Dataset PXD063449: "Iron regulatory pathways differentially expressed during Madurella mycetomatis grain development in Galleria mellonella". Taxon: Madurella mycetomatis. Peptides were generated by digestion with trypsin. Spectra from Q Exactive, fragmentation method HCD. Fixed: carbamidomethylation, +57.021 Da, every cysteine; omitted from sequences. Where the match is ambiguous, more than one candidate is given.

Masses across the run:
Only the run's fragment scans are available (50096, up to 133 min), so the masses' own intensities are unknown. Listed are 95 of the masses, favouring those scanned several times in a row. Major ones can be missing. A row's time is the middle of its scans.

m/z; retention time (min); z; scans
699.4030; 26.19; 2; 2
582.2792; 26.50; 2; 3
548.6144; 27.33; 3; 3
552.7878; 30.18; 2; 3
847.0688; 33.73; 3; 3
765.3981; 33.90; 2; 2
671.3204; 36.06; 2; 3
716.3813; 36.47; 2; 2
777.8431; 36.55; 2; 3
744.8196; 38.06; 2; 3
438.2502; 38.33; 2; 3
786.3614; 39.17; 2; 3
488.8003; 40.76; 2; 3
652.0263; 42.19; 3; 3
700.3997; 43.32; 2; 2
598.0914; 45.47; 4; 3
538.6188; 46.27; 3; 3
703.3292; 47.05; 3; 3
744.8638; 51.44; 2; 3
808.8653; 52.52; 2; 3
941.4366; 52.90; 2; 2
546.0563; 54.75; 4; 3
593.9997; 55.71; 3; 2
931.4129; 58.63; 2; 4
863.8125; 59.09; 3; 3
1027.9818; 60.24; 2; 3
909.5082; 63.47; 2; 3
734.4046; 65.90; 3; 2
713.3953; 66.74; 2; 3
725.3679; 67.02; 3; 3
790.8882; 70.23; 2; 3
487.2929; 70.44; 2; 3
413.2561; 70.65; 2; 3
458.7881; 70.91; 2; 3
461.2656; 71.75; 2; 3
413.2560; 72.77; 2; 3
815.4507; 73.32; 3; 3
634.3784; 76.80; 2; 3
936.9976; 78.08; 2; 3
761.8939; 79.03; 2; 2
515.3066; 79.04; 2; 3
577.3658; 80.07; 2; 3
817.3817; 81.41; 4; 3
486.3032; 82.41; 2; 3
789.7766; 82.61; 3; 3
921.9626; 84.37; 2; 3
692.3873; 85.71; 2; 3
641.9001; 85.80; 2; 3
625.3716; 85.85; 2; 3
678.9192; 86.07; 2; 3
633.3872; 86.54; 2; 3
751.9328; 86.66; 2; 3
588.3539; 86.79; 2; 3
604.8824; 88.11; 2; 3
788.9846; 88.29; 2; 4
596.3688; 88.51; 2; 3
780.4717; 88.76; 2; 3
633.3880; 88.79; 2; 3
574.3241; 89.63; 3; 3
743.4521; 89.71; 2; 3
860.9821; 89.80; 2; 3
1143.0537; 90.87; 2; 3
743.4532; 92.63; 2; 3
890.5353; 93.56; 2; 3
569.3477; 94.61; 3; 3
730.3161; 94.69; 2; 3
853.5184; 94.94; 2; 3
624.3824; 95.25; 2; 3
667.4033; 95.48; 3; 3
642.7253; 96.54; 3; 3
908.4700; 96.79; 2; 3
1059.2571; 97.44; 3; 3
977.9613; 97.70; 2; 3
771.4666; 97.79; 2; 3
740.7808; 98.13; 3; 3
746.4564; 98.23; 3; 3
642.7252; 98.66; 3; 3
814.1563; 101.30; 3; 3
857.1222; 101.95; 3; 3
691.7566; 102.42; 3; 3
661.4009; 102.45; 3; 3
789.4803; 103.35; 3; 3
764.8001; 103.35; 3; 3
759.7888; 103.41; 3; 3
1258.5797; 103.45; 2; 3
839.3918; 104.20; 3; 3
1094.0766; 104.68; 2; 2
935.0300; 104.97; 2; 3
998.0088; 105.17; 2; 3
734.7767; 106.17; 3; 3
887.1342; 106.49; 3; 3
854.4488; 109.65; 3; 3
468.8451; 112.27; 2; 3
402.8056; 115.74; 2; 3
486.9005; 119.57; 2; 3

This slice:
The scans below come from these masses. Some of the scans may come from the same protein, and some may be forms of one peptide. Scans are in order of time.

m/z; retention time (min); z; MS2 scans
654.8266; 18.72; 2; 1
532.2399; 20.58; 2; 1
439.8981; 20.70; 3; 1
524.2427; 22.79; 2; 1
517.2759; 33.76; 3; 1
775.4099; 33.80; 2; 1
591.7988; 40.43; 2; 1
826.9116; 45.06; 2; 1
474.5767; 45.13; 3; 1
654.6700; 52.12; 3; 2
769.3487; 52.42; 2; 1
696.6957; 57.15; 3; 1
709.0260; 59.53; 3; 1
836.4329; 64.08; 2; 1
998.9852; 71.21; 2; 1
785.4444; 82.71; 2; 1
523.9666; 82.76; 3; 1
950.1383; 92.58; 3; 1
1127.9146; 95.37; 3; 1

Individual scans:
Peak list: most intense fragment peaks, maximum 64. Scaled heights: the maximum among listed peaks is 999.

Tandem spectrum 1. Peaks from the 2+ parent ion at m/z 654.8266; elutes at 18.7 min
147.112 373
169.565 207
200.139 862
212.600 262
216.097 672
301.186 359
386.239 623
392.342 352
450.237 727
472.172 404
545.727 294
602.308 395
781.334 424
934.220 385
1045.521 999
Assigned peaks: y1 (147.112); y4 (450.237); y7 (781.334); b2 (200.139); b3 (301.186); y4-CH4SO (386.239); y10-CH4SO (1045.521)
Sequences that fit:
#1 AKTNLDTDGM(ox)VK (0.90)
Protein: Dihydrolipoyl dehydrogenase (MMYC01_204952, A0A175W4E2)

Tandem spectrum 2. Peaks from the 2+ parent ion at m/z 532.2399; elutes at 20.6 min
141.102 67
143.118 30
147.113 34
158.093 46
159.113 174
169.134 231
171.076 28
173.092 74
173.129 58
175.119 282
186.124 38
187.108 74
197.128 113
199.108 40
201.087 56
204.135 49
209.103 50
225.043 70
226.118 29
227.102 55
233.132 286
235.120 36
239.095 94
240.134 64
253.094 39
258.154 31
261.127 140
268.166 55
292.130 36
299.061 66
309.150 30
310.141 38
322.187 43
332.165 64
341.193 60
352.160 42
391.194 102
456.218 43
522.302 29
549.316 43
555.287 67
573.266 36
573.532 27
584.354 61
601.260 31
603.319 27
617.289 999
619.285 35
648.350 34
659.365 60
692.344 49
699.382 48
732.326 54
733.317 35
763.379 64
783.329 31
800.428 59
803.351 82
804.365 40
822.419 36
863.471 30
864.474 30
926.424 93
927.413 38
Assigned peaks: y1 (175.119); y3 (391.194); y5 (617.289); y5++ (309.150); y7 (803.351); b2 (261.127); b3 (332.165); y1-NH3 (158.093); b2-CH4SO (197.128); b3-CH4SO (268.166); a2 (233.132); internal-PE-CO (199.108); internal-PE (227.102)
Sequences that fit:
#1 M(ox)LADPETDR (0.99)
Protein: Dihydrolipoyl dehydrogenase (MMYC01_204952, A0A175W4E2)

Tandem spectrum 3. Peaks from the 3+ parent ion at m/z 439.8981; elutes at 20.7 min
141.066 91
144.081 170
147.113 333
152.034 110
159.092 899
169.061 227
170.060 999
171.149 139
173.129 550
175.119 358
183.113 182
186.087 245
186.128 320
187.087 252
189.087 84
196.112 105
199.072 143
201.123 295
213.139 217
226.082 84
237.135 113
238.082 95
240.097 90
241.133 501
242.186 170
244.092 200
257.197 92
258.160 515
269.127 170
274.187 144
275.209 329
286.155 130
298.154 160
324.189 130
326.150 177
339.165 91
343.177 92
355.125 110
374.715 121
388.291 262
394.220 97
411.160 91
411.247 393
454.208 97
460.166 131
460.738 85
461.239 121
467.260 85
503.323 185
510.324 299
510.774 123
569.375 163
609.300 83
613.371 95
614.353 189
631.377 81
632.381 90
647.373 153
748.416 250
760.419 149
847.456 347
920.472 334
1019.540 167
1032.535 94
Assigned peaks: y1 (147.113); y2 (275.209); y3 (388.291); y4 (503.323); y5 (631.377); y6 (760.419); y7 (847.456); y9 (1032.535); b2 (286.155); b3 (343.177); y2-H2O (257.197); y5-H2O (613.371); y5-NH3 (614.353); b4-NH3 (454.208); a2 (258.160); internal-SEQD (460.166); immonium W (159.092)
Sequences that fit:
#1 WVGQSEQDLKK (0.99)
Protein: Dihydrolipoyl dehydrogenase (MMYC01_204952, A0A175W4E2)

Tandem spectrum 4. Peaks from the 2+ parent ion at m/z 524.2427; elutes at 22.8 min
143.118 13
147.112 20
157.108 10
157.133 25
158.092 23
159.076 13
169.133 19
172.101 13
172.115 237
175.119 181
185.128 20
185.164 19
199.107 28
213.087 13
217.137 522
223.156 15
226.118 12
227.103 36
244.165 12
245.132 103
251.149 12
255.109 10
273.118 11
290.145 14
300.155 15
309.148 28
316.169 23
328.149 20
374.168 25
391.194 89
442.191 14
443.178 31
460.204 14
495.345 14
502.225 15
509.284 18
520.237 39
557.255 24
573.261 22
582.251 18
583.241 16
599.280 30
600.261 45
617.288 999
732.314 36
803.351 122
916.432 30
Compared with scan 2, this peptide measures about 15.99 Da lighter. Recurring here: scan 2's y1, y3, y5, y5++ and y7. Moved by the same mass: scan 2's b2 to 245.132, b3 to 316.169.
Assigned peaks: y1 (175.119); y2 (290.145); y3 (391.194); y4 (520.237); y5 (617.288); y5++ (309.148); y6 (732.314); y7 (803.351); y8 (916.432); b2 (245.132); b3 (316.169); y1-H2O (157.108); y1-NH3 (158.092); y2-NH3 (273.118); y3-NH3 (374.168); y4-H2O (502.225); y5-H2O (599.280); y5-NH3 (600.261); a2 (217.137); internal-LA-CO (157.133); internal-LA (185.128); internal-PE-CO (199.107); internal-DP (213.087); internal-PE (227.103); internal-LAD (300.155); internal-PET (328.149); internal-DPET (443.178)
Sequences that fit:
#1 MLADPETDR (0.99)
Protein: Dihydrolipoyl dehydrogenase (MMYC01_204952, A0A175W4E2)

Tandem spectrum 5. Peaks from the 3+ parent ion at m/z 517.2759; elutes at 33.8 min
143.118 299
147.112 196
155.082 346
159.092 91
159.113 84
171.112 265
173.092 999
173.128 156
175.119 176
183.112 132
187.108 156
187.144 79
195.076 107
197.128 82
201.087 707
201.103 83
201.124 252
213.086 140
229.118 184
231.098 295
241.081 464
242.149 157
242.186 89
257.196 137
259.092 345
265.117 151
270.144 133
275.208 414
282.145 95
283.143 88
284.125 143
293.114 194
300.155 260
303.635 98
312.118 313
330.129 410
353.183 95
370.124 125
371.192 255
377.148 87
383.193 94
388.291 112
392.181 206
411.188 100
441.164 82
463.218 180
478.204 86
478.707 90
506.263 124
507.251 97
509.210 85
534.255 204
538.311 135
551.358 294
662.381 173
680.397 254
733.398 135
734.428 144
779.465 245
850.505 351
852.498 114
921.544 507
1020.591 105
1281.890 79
Assigned peaks: y1 (147.112); y2 (275.208); y3 (388.291); y4 (551.358); y5 (680.397); y6 (779.465); y7 (850.505); y8 (921.544); b2 (201.087); b3 (330.129); y2-H2O (257.196); y5-H2O (662.381); b3-H2O (312.118); b4-H2O (441.164); a2 (173.092); internal-AV-CO (143.118); internal-AV (171.112); internal-VE-CO (201.124); internal-VE (229.118); internal-EE-CO (231.098); internal-EE-H2O (241.081); internal-AVA (242.149); internal-IK (242.186); internal-EE (259.092); internal-EY-CO (265.117); internal-EAV-H2O (282.145); internal-EY (293.114); internal-EAV (300.155); internal-EAVA (371.192); internal-VEY (392.181); internal-AVEY (463.218)
Sequences that fit:
#1 AEEEAVAAVEYIKK (0.99)
Protein: Dihydrolipoyl dehydrogenase (MMYC01_204952, A0A175W4E2)

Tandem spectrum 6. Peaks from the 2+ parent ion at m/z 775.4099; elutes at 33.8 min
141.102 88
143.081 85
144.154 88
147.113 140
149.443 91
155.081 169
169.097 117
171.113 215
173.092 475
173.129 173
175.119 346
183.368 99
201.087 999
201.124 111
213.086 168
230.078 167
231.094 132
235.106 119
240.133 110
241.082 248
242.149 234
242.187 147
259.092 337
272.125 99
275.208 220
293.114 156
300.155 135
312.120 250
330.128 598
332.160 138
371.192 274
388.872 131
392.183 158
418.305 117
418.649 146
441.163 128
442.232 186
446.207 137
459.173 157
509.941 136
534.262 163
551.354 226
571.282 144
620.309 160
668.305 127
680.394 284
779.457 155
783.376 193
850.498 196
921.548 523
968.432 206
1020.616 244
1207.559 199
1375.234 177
Same neutral mass as scan 5, in a different charge state and at about the same time. The peaks in common include that scan's b3, y1, y2, y4, y5, y6, y7 and y8.
Assigned peaks: y1 (147.113); y2 (275.208); y4 (551.354); y5 (680.394); y6 (779.457); y7 (850.498); y8 (921.548); y9 (1020.616); b2 (201.087); b3 (330.128); b4 (459.173); b3-H2O (312.120); b4-H2O (441.163); a2 (173.092); internal-AA (143.081); internal-AV (171.113); internal-EE-H2O (241.082); internal-AVA (242.149); internal-IK (242.187); internal-EE (259.092); internal-EY (293.114); internal-EAV (300.155); internal-EAVA (371.192); internal-VEY (392.183)
Sequences that fit:
#1 AEEEAVAAVEYIKK (0.99)
Protein: Dihydrolipoyl dehydrogenase (MMYC01_204952, A0A175W4E2)

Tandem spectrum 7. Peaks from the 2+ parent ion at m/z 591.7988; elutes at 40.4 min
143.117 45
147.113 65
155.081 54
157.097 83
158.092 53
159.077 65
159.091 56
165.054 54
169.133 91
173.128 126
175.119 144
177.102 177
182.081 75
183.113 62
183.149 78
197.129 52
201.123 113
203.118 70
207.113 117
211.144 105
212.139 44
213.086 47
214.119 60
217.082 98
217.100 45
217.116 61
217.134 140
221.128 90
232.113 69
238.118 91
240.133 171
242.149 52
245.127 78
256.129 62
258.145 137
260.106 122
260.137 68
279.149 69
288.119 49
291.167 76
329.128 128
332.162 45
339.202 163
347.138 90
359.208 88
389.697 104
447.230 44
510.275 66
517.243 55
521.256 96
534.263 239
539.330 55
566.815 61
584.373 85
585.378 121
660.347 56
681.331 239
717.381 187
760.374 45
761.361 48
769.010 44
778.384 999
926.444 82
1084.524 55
Assigned peaks: y1 (175.119); y4 (447.230); y5 (534.263); y6 (681.331); y7 (778.384); y7++ (389.697); b2 (157.097); b3 (258.145); y1-NH3 (158.092); y2-NH3 (245.127); y6-H2O++ (332.162); y7-H2O (760.374); y7-NH3 (761.361); b3-H2O (240.133); internal-PFSAN (517.243)
Sequences that fit:
#1 VGTFPFSANSR (0.99)
Protein: Dihydrolipoyl dehydrogenase (MMYC01_204952, A0A175W4E2)

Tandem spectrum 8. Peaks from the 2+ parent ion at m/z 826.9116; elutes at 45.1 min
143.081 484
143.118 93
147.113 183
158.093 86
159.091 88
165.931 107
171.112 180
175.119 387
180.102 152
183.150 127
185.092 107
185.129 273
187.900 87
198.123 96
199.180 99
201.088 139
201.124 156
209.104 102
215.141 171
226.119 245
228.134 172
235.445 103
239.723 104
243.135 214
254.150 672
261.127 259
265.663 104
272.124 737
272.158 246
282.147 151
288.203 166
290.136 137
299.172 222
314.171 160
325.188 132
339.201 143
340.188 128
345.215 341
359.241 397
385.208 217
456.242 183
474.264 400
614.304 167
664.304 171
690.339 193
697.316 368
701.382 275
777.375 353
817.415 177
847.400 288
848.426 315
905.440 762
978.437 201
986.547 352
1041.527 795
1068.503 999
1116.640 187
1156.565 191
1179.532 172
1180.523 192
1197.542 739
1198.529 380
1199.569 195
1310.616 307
Assigned peaks: y1 (175.119); y3 (359.241); y4 (474.264); y6 (690.339); y7 (777.375); y8 (848.426); y9 (905.440); y10 (1068.503); y11 (1197.542); y12 (1310.616); b3 (272.158); b12 (1179.532); y1-NH3 (158.093); y11-NH3 (1180.523); b3-H2O (254.150); b4-H2O (325.188); internal-ALE (314.171)
Sequences that fit:
#1 GTLALEYGASSEDIAR (0.95)
Protein: Dihydrolipoyl dehydrogenase (MMYC01_204952, A0A175W4E2)

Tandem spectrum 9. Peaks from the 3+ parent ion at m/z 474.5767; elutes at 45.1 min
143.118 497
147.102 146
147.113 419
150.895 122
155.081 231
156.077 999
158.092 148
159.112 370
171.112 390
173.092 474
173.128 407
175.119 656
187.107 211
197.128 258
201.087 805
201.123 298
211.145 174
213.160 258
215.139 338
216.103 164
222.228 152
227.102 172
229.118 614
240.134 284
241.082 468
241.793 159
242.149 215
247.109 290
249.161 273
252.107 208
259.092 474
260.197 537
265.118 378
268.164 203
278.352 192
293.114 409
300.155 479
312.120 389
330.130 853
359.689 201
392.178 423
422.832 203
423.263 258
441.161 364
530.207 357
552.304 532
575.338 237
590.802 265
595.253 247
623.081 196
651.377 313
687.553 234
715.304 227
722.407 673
Against scan 6, this peptide measures about 128.10 Da lighter. Recurring here: that scan's b2, b3 and y1. Shifted by that mass: scan 6's y4 to 423.263 (y3 here), y5 to 552.304 (y4 here), y7 to 722.407 (y6 here).
Assigned peaks: y1 (147.113); y2 (260.197); y3 (423.263); y4 (552.304); y5 (651.377); y6 (722.407); b2 (201.087); b3 (330.130); b5 (530.207); b3-H2O (312.120); b4-H2O (441.161); a2 (173.092); internal-AVA (242.149); internal-EAV (300.155)
Sequences that fit:
#1 AEEEAVAAVEYIK (0.99)
Protein: Dihydrolipoyl dehydrogenase (MMYC01_204952, A0A175W4E2)

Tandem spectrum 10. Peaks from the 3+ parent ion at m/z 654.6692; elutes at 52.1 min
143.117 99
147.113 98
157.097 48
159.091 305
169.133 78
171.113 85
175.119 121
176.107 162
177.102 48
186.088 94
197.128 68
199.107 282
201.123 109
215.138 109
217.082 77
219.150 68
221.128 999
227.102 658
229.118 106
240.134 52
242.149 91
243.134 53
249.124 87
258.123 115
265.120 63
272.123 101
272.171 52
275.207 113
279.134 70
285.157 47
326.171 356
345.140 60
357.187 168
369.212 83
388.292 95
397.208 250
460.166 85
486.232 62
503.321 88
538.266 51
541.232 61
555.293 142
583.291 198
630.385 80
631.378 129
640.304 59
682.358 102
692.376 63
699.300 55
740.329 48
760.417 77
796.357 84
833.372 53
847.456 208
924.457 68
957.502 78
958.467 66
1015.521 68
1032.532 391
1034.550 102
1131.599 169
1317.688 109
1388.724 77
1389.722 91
Compared with scan 3, this peptide measures about 644.31 Da heavier. The peaks in common include that scan's y1, y2, y3, y4, y5, y6, y7 and y9.
Assigned peaks: y1 (147.113); y2 (275.207); y3 (388.292); y4 (503.321); y5 (631.378); y6 (760.417); y7 (847.456); y9 (1032.532); y10 (1131.599); y11 (1317.688); y12 (1388.724); b2 (249.124); y8-H2O (957.502); a2 (221.128); internal-VGQ (285.157); internal-PEV (326.171); internal-QSE (345.140); internal-PEVA (397.208); internal-SEQD (460.166); internal-EVAW (486.232); internal-PEVAW (583.291); internal-PEVAWV (682.358); immonium W (159.091); y12 iso1 (1389.722)
Sequences that fit:
#1 TFPEVAWVGQSEQDLKK (0.99)
Protein: Dihydrolipoyl dehydrogenase (MMYC01_204952, A0A175W4E2)

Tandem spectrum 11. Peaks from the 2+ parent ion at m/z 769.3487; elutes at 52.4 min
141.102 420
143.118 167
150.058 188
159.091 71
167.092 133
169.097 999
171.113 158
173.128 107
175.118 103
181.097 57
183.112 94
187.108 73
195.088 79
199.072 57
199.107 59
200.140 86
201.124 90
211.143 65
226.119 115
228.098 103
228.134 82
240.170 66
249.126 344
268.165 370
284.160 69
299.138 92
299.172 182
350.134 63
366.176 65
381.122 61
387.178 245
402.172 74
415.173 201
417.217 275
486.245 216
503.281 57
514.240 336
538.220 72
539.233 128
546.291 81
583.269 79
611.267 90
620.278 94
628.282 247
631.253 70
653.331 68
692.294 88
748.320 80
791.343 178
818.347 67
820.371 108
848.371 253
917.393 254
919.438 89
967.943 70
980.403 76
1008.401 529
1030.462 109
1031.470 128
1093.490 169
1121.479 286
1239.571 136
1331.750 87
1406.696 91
Assigned peaks: y1 (150.058); y2 (249.126); y4 (417.217); b4 (415.173); b5 (514.240); b6 (628.282); b7 (791.343); b8 (848.371); b9 (1008.401); b10 (1121.479); a4 (387.178); a5 (486.245); a8 (820.371); a9 (980.403); a10 (1093.490); internal-PAV (268.165); internal-YGC (381.122)
Sequences that fit:
#1 GYGHVNYGCIPAVM (0.99)
Protein: Dihydrolipoyl dehydrogenase (MMYC01_204952, A0A175W4E2)

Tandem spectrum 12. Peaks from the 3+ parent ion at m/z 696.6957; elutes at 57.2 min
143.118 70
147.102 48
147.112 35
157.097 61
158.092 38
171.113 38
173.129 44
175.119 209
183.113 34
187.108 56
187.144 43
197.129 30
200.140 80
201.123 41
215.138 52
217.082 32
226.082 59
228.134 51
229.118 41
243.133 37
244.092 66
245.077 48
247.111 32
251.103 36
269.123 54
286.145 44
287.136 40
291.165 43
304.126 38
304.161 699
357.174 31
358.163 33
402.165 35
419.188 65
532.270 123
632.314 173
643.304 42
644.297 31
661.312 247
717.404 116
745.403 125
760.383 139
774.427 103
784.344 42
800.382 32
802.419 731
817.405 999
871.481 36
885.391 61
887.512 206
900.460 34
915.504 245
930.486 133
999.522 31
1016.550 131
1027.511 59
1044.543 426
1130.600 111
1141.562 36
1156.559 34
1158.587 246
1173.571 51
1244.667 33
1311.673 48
Assigned peaks: y1 (175.119); y2 (304.161); y3 (419.188); y4 (532.270); y5 (661.312); y6 (760.383); y7 (817.405); y8 (930.486); y10 (1173.571); b6 (632.314); b7 (745.403); b8 (802.419); b9 (915.504); b10 (1044.543); b11 (1158.587); y1-NH3 (158.092); y2-NH3 (287.136); y3-NH3 (402.165); y5-H2O (643.304); y7-NH3 (800.382); b10-NH3 (1027.511); b11-NH3 (1141.562); b13-NH3 (1311.673); a7 (717.404); a8 (774.427); a9 (887.512); a10 (1016.550); a11 (1130.600); internal-GL-CO (143.118); internal-GV (157.097); internal-GL (171.113); internal-NI-CO (200.140); internal-VE-CO (201.123); internal-LE-CO (215.138); internal-DE-CO (217.082); internal-EN-H2O (226.082); internal-NI (228.134); internal-VE (229.118); internal-LE (243.133); internal-EN (244.092); internal-DE (245.077); internal-LEN (357.174); internal-ELD (358.163)
Sequences that fit:
#1 RPYTGGLGLENIGVELDER (0.99)
Protein: Dihydrolipoyl dehydrogenase (MMYC01_204952, A0A175W4E2)

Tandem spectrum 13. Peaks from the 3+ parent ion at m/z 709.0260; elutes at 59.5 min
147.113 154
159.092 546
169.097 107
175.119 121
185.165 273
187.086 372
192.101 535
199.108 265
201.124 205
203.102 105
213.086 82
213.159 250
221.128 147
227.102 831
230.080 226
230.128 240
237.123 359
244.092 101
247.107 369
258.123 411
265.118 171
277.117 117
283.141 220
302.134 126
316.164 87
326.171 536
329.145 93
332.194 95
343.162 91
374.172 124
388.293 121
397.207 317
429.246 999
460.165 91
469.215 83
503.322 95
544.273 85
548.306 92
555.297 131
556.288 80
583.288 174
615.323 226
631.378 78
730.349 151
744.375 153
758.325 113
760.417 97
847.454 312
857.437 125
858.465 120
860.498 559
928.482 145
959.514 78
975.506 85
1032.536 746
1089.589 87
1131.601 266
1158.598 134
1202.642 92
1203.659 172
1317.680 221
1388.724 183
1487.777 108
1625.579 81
Relative to scan 10, this peptide measures about 163.07 Da heavier. The peaks in common include that scan's y4, y5, y6, y7, y9, y10, y11 and y12.
Assigned peaks: y1 (147.113); y3 (388.293); y4 (503.322); y5 (631.378); y6 (760.417); y7 (847.454); y8 (975.506); y9 (1032.536); y10 (1131.601); y11 (1317.680); y12 (1388.724); y13 (1487.777); y15++ (857.437); b2 (265.118); b2-H2O (247.107); a2 (237.123); internal-PEV (326.171); internal-FPE (374.172); internal-PEVA (397.207); internal-SEQD (460.165); internal-PEVAW (583.288); immonium W (159.092)
Sequences that fit:
#1 YTFPEVAWVGQSEQDLKK (0.99)
Protein: Dihydrolipoyl dehydrogenase (MMYC01_204952, A0A175W4E2)

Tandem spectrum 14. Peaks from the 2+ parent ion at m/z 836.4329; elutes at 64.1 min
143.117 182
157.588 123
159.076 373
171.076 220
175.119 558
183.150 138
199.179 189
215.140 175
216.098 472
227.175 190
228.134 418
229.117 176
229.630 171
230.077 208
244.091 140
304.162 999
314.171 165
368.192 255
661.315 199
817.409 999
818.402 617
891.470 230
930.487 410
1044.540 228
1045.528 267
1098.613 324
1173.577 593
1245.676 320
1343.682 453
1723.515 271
Against scan 12, this peptide measures about 416.21 Da lighter. Recurring here: that scan's y1, y2, y5, y7, y8 and y10. Shifted by that mass: that scan's b6 to 216.098 (b3 here).
Assigned peaks: y1 (175.119); y2 (304.162); y5 (661.315); y7 (817.409); y8 (930.487); y9 (1044.540); y10 (1173.577); y12 (1343.682); b2 (159.076); b3 (216.098); b5-H2O (368.192); internal-NI (228.134); internal-VE (229.117); internal-EN (244.091)
Sequences that fit:
#1 TGGLGLENIGVELDER (0.99)
Protein: Dihydrolipoyl dehydrogenase (MMYC01_204952, A0A175W4E2)

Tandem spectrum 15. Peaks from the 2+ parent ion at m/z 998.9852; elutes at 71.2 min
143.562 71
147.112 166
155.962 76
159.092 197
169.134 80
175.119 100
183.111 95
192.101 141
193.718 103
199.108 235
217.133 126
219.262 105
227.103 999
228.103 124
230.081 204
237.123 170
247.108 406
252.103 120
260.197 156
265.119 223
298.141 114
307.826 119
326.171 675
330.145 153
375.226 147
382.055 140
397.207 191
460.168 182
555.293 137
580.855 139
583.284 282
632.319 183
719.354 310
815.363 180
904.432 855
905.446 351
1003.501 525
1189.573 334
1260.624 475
Against scan 13, this peptide measures about 128.10 Da lighter. Shared peaks include that scan's b2 and y1. Moved by the same mass: scan 13's y3 to 260.197 (y2 here), y4 to 375.226 (y3 here), y6 to 632.319 (y5 here), y7 to 719.354 (y6 here), y9 to 904.432 (y8 here).
Assigned peaks: y1 (147.112); y2 (260.197); y3 (375.226); y5 (632.319); y6 (719.354); y8 (904.432); y9 (1003.501); y10 (1189.573); y11 (1260.624); b2 (265.119); b2-H2O (247.108); a2 (237.123); internal-PE-CO (199.108); internal-PE (227.103); internal-PEV (326.171); internal-PEVA (397.207); internal-SEQD (460.168); internal-PEVAW (583.284); immonium W (159.092)
Sequences that fit:
#1 YTFPEVAWVGQSEQDLK (0.99)
Protein: Dihydrolipoyl dehydrogenase (MMYC01_204952, A0A175W4E2)

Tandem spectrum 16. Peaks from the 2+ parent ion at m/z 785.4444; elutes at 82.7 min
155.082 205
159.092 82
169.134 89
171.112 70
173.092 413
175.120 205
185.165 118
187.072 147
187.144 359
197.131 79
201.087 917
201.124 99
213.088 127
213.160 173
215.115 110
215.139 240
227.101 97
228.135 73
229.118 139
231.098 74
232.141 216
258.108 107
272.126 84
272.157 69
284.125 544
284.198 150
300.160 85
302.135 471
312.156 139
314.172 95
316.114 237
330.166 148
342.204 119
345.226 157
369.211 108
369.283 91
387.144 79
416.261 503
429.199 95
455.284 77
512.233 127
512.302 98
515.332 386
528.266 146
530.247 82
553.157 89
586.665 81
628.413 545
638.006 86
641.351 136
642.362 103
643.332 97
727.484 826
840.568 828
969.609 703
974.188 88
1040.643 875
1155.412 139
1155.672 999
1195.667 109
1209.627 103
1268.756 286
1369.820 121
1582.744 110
Assigned peaks: y1 (175.120); y2 (232.141); y3 (345.226); y4 (416.261); y5 (515.332); y6 (628.413); y7 (727.484); y8 (840.568); y9 (969.609); y10 (1040.643); y11 (1155.672); y12 (1268.756); y13 (1369.820); b2 (201.087); b3 (302.135); b5 (530.247); y2-NH3 (215.115); b3-H2O (284.125); b5-H2O (512.233); a2 (173.092); internal-VA (171.112); internal-IV-CO (185.165); internal-DA (187.072); internal-TL-CO (187.144); internal-TL-H2O (197.131); internal-LD-CO (201.124); internal-ET-H2O (213.088); internal-IV (213.160); internal-TL (215.139); internal-LD (229.118); internal-ET (231.098); internal-LVA (284.198); internal-TLD-H2O (312.156); internal-AEI (314.172); internal-DAE (316.114); internal-TLD (330.166); internal-EIV (342.204); internal-LDAE (429.199); internal-EIVL (455.284)
Sequences that fit:
#1 AETLDAEIVLVAIGR (0.99)
Protein: Dihydrolipoyl dehydrogenase (MMYC01_204952, A0A175W4E2)

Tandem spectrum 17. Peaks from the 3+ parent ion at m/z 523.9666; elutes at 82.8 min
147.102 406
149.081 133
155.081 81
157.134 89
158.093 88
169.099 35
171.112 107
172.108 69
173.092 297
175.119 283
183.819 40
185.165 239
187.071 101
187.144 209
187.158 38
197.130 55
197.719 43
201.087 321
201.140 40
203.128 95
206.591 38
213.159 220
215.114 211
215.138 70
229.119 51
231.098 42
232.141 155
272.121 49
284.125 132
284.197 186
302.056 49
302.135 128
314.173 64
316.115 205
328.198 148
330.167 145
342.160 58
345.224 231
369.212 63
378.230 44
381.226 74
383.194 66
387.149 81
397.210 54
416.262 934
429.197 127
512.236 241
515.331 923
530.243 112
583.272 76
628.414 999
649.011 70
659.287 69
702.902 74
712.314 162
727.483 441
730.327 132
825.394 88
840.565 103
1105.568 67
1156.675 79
The same neutral mass as scan 16, in a different charge state and at about the same time. Recurring here: scan 16's y1, y2, y3, y4, y5, y6, y7 and y8.
Assigned peaks: y1 (175.119); y2 (232.141); y3 (345.224); y4 (416.262); y5 (515.331); y6 (628.414); y7 (727.483); y8 (840.565); b2 (201.087); b3 (302.135); b5 (530.243); b7 (730.327); y1-NH3 (158.093); y2-NH3 (215.114); y3-NH3 (328.198); b3-H2O (284.125); b4-H2O (397.210); b5-H2O (512.236); b6-H2O (583.272); b7-H2O (712.314); b8-H2O (825.394); a2 (173.092); internal-VA (171.112); internal-IV-CO (185.165); internal-DA (187.071); internal-TL-CO (187.144); internal-TL-H2O (197.130); internal-IV (213.159); internal-TL (215.138); internal-LD (229.119); internal-ET (231.098); internal-LVA (284.197); internal-AEI (314.173); internal-DAE (316.115); internal-TLD (330.167); internal-LDAE (429.197)
Sequences that fit:
#1 AETLDAEIVLVAIGR (0.99)
Protein: Dihydrolipoyl dehydrogenase (MMYC01_204952, A0A175W4E2)

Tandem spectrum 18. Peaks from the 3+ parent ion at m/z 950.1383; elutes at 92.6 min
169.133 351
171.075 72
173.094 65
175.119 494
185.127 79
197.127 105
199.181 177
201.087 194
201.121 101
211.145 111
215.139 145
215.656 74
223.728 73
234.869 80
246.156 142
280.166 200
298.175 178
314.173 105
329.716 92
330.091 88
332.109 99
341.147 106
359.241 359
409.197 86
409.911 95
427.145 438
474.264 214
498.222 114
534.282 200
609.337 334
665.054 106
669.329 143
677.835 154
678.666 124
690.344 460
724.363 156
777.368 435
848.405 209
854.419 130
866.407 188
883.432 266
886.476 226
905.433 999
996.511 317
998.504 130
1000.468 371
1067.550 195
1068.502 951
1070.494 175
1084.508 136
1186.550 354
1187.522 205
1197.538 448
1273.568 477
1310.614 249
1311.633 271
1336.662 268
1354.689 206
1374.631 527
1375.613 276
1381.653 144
Relative to scan 8, the neutral mass is about 1195.58 Da heavier. The peaks in common include scan 8's y3, y4, y6, y7, y9, y10, y11 and y12.
Assigned peaks: y1 (175.119); y2 (246.156); y3 (359.241); y4 (474.264); y6 (690.344); y7 (777.368); y8 (848.405); y9 (905.433); y10 (1068.502); y11 (1197.538); y12 (1310.614); y13 (1381.653); y26++ (1311.633); b9 (883.432); b10 (996.511); b11 (1067.550); b14 (1354.689); b9-NH3 (866.407); b14-H2O (1336.662); a2 (199.181); internal-AE-CO (173.094); internal-IA (185.127); internal-TL-H2O (197.127); internal-AE (201.087); internal-TL (215.139); internal-IAE (314.173); internal-SED (332.109)
Sequences that fit:
#1 IIGPNAGEMIAEGTLALEYGASSEDIAR (0.99)
Protein: Dihydrolipoyl dehydrogenase (MMYC01_204952, A0A175W4E2)

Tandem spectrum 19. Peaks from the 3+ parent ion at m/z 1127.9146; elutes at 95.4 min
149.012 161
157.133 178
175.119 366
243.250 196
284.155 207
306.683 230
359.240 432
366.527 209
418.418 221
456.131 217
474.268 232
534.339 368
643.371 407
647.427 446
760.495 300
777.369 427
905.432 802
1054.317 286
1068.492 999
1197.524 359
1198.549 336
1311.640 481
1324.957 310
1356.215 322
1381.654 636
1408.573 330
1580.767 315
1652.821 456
Compared with scan 18, the neutral mass is about 533.33 Da heavier. The peaks in common include scan 18's y3, y4, y7, y9, y10, y11, y13 and y26++.
Assigned peaks: y1 (175.119); y3 (359.240); y4 (474.268); y7 (777.369); y9 (905.432); y10 (1068.492); y11 (1197.524); y13 (1381.654); y16 (1652.821); y26++ (1311.640); b5 (534.339); b6 (647.427); b7 (760.495); b13++ (643.371)
Sequences that fit:
#1 LLGIHIIGPNAGEMIAEGTLALEYGASSEDIAR (0.90)
Protein: Dihydrolipoyl dehydrogenase (MMYC01_204952, A0A175W4E2)

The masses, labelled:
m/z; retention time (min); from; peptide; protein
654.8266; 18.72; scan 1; AKTNLDTDGM(ox)VK; Dihydrolipoyl dehydrogenase (A0A175W4E2)
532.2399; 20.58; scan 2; M(ox)LADPETDR; Dihydrolipoyl dehydrogenase (A0A175W4E2)
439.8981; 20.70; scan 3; WVGQSEQDLKK; Dihydrolipoyl dehydrogenase (A0A175W4E2)
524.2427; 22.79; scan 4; MLADPETDR; Dihydrolipoyl dehydrogenase (A0A175W4E2)
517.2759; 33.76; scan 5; AEEEAVAAVEYIKK; Dihydrolipoyl dehydrogenase (A0A175W4E2)
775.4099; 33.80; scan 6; AEEEAVAAVEYIKK; Dihydrolipoyl dehydrogenase (A0A175W4E2)
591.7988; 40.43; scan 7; VGTFPFSANSR; Dihydrolipoyl dehydrogenase (A0A175W4E2)
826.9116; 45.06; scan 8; GTLALEYGASSEDIAR; Dihydrolipoyl dehydrogenase (A0A175W4E2)
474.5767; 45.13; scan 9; AEEEAVAAVEYIK; Dihydrolipoyl dehydrogenase (A0A175W4E2)
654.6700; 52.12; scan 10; TFPEVAWVGQSEQDLKK; Dihydrolipoyl dehydrogenase (A0A175W4E2)
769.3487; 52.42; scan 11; GYGHVNYGCIPAVM; Dihydrolipoyl dehydrogenase (A0A175W4E2)
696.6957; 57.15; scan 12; RPYTGGLGLENIGVELDER; Dihydrolipoyl dehydrogenase (A0A175W4E2)
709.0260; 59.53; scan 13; YTFPEVAWVGQSEQDLKK; Dihydrolipoyl dehydrogenase (A0A175W4E2)
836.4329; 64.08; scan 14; TGGLGLENIGVELDER; Dihydrolipoyl dehydrogenase (A0A175W4E2)
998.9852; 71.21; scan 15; YTFPEVAWVGQSEQDLK; Dihydrolipoyl dehydrogenase (A0A175W4E2)
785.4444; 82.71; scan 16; AETLDAEIVLVAIGR; Dihydrolipoyl dehydrogenase (A0A175W4E2)
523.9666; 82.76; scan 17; AETLDAEIVLVAIGR; Dihydrolipoyl dehydrogenase (A0A175W4E2)
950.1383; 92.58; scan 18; IIGPNAGEMIAEGTLALEYGASSEDIAR; Dihydrolipoyl dehydrogenase (A0A175W4E2)
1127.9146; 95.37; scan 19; LLGIHIIGPNAGEMIAEGTLALEYGASSEDIAR; Dihydrolipoyl dehydrogenase (A0A175W4E2)

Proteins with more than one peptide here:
- Scans 1, 2, 3, 4, 5, 6, 7, 8, 9, 10, 11, 12, 13, 14, 15, 16, 17, 18 and 19: 16 peptides of Dihydrolipoyl dehydrogenase (MMYC01_204952, A0A175W4E2). These scans cover residues 290-323, 355-400 and 407-471 of its 497 residues.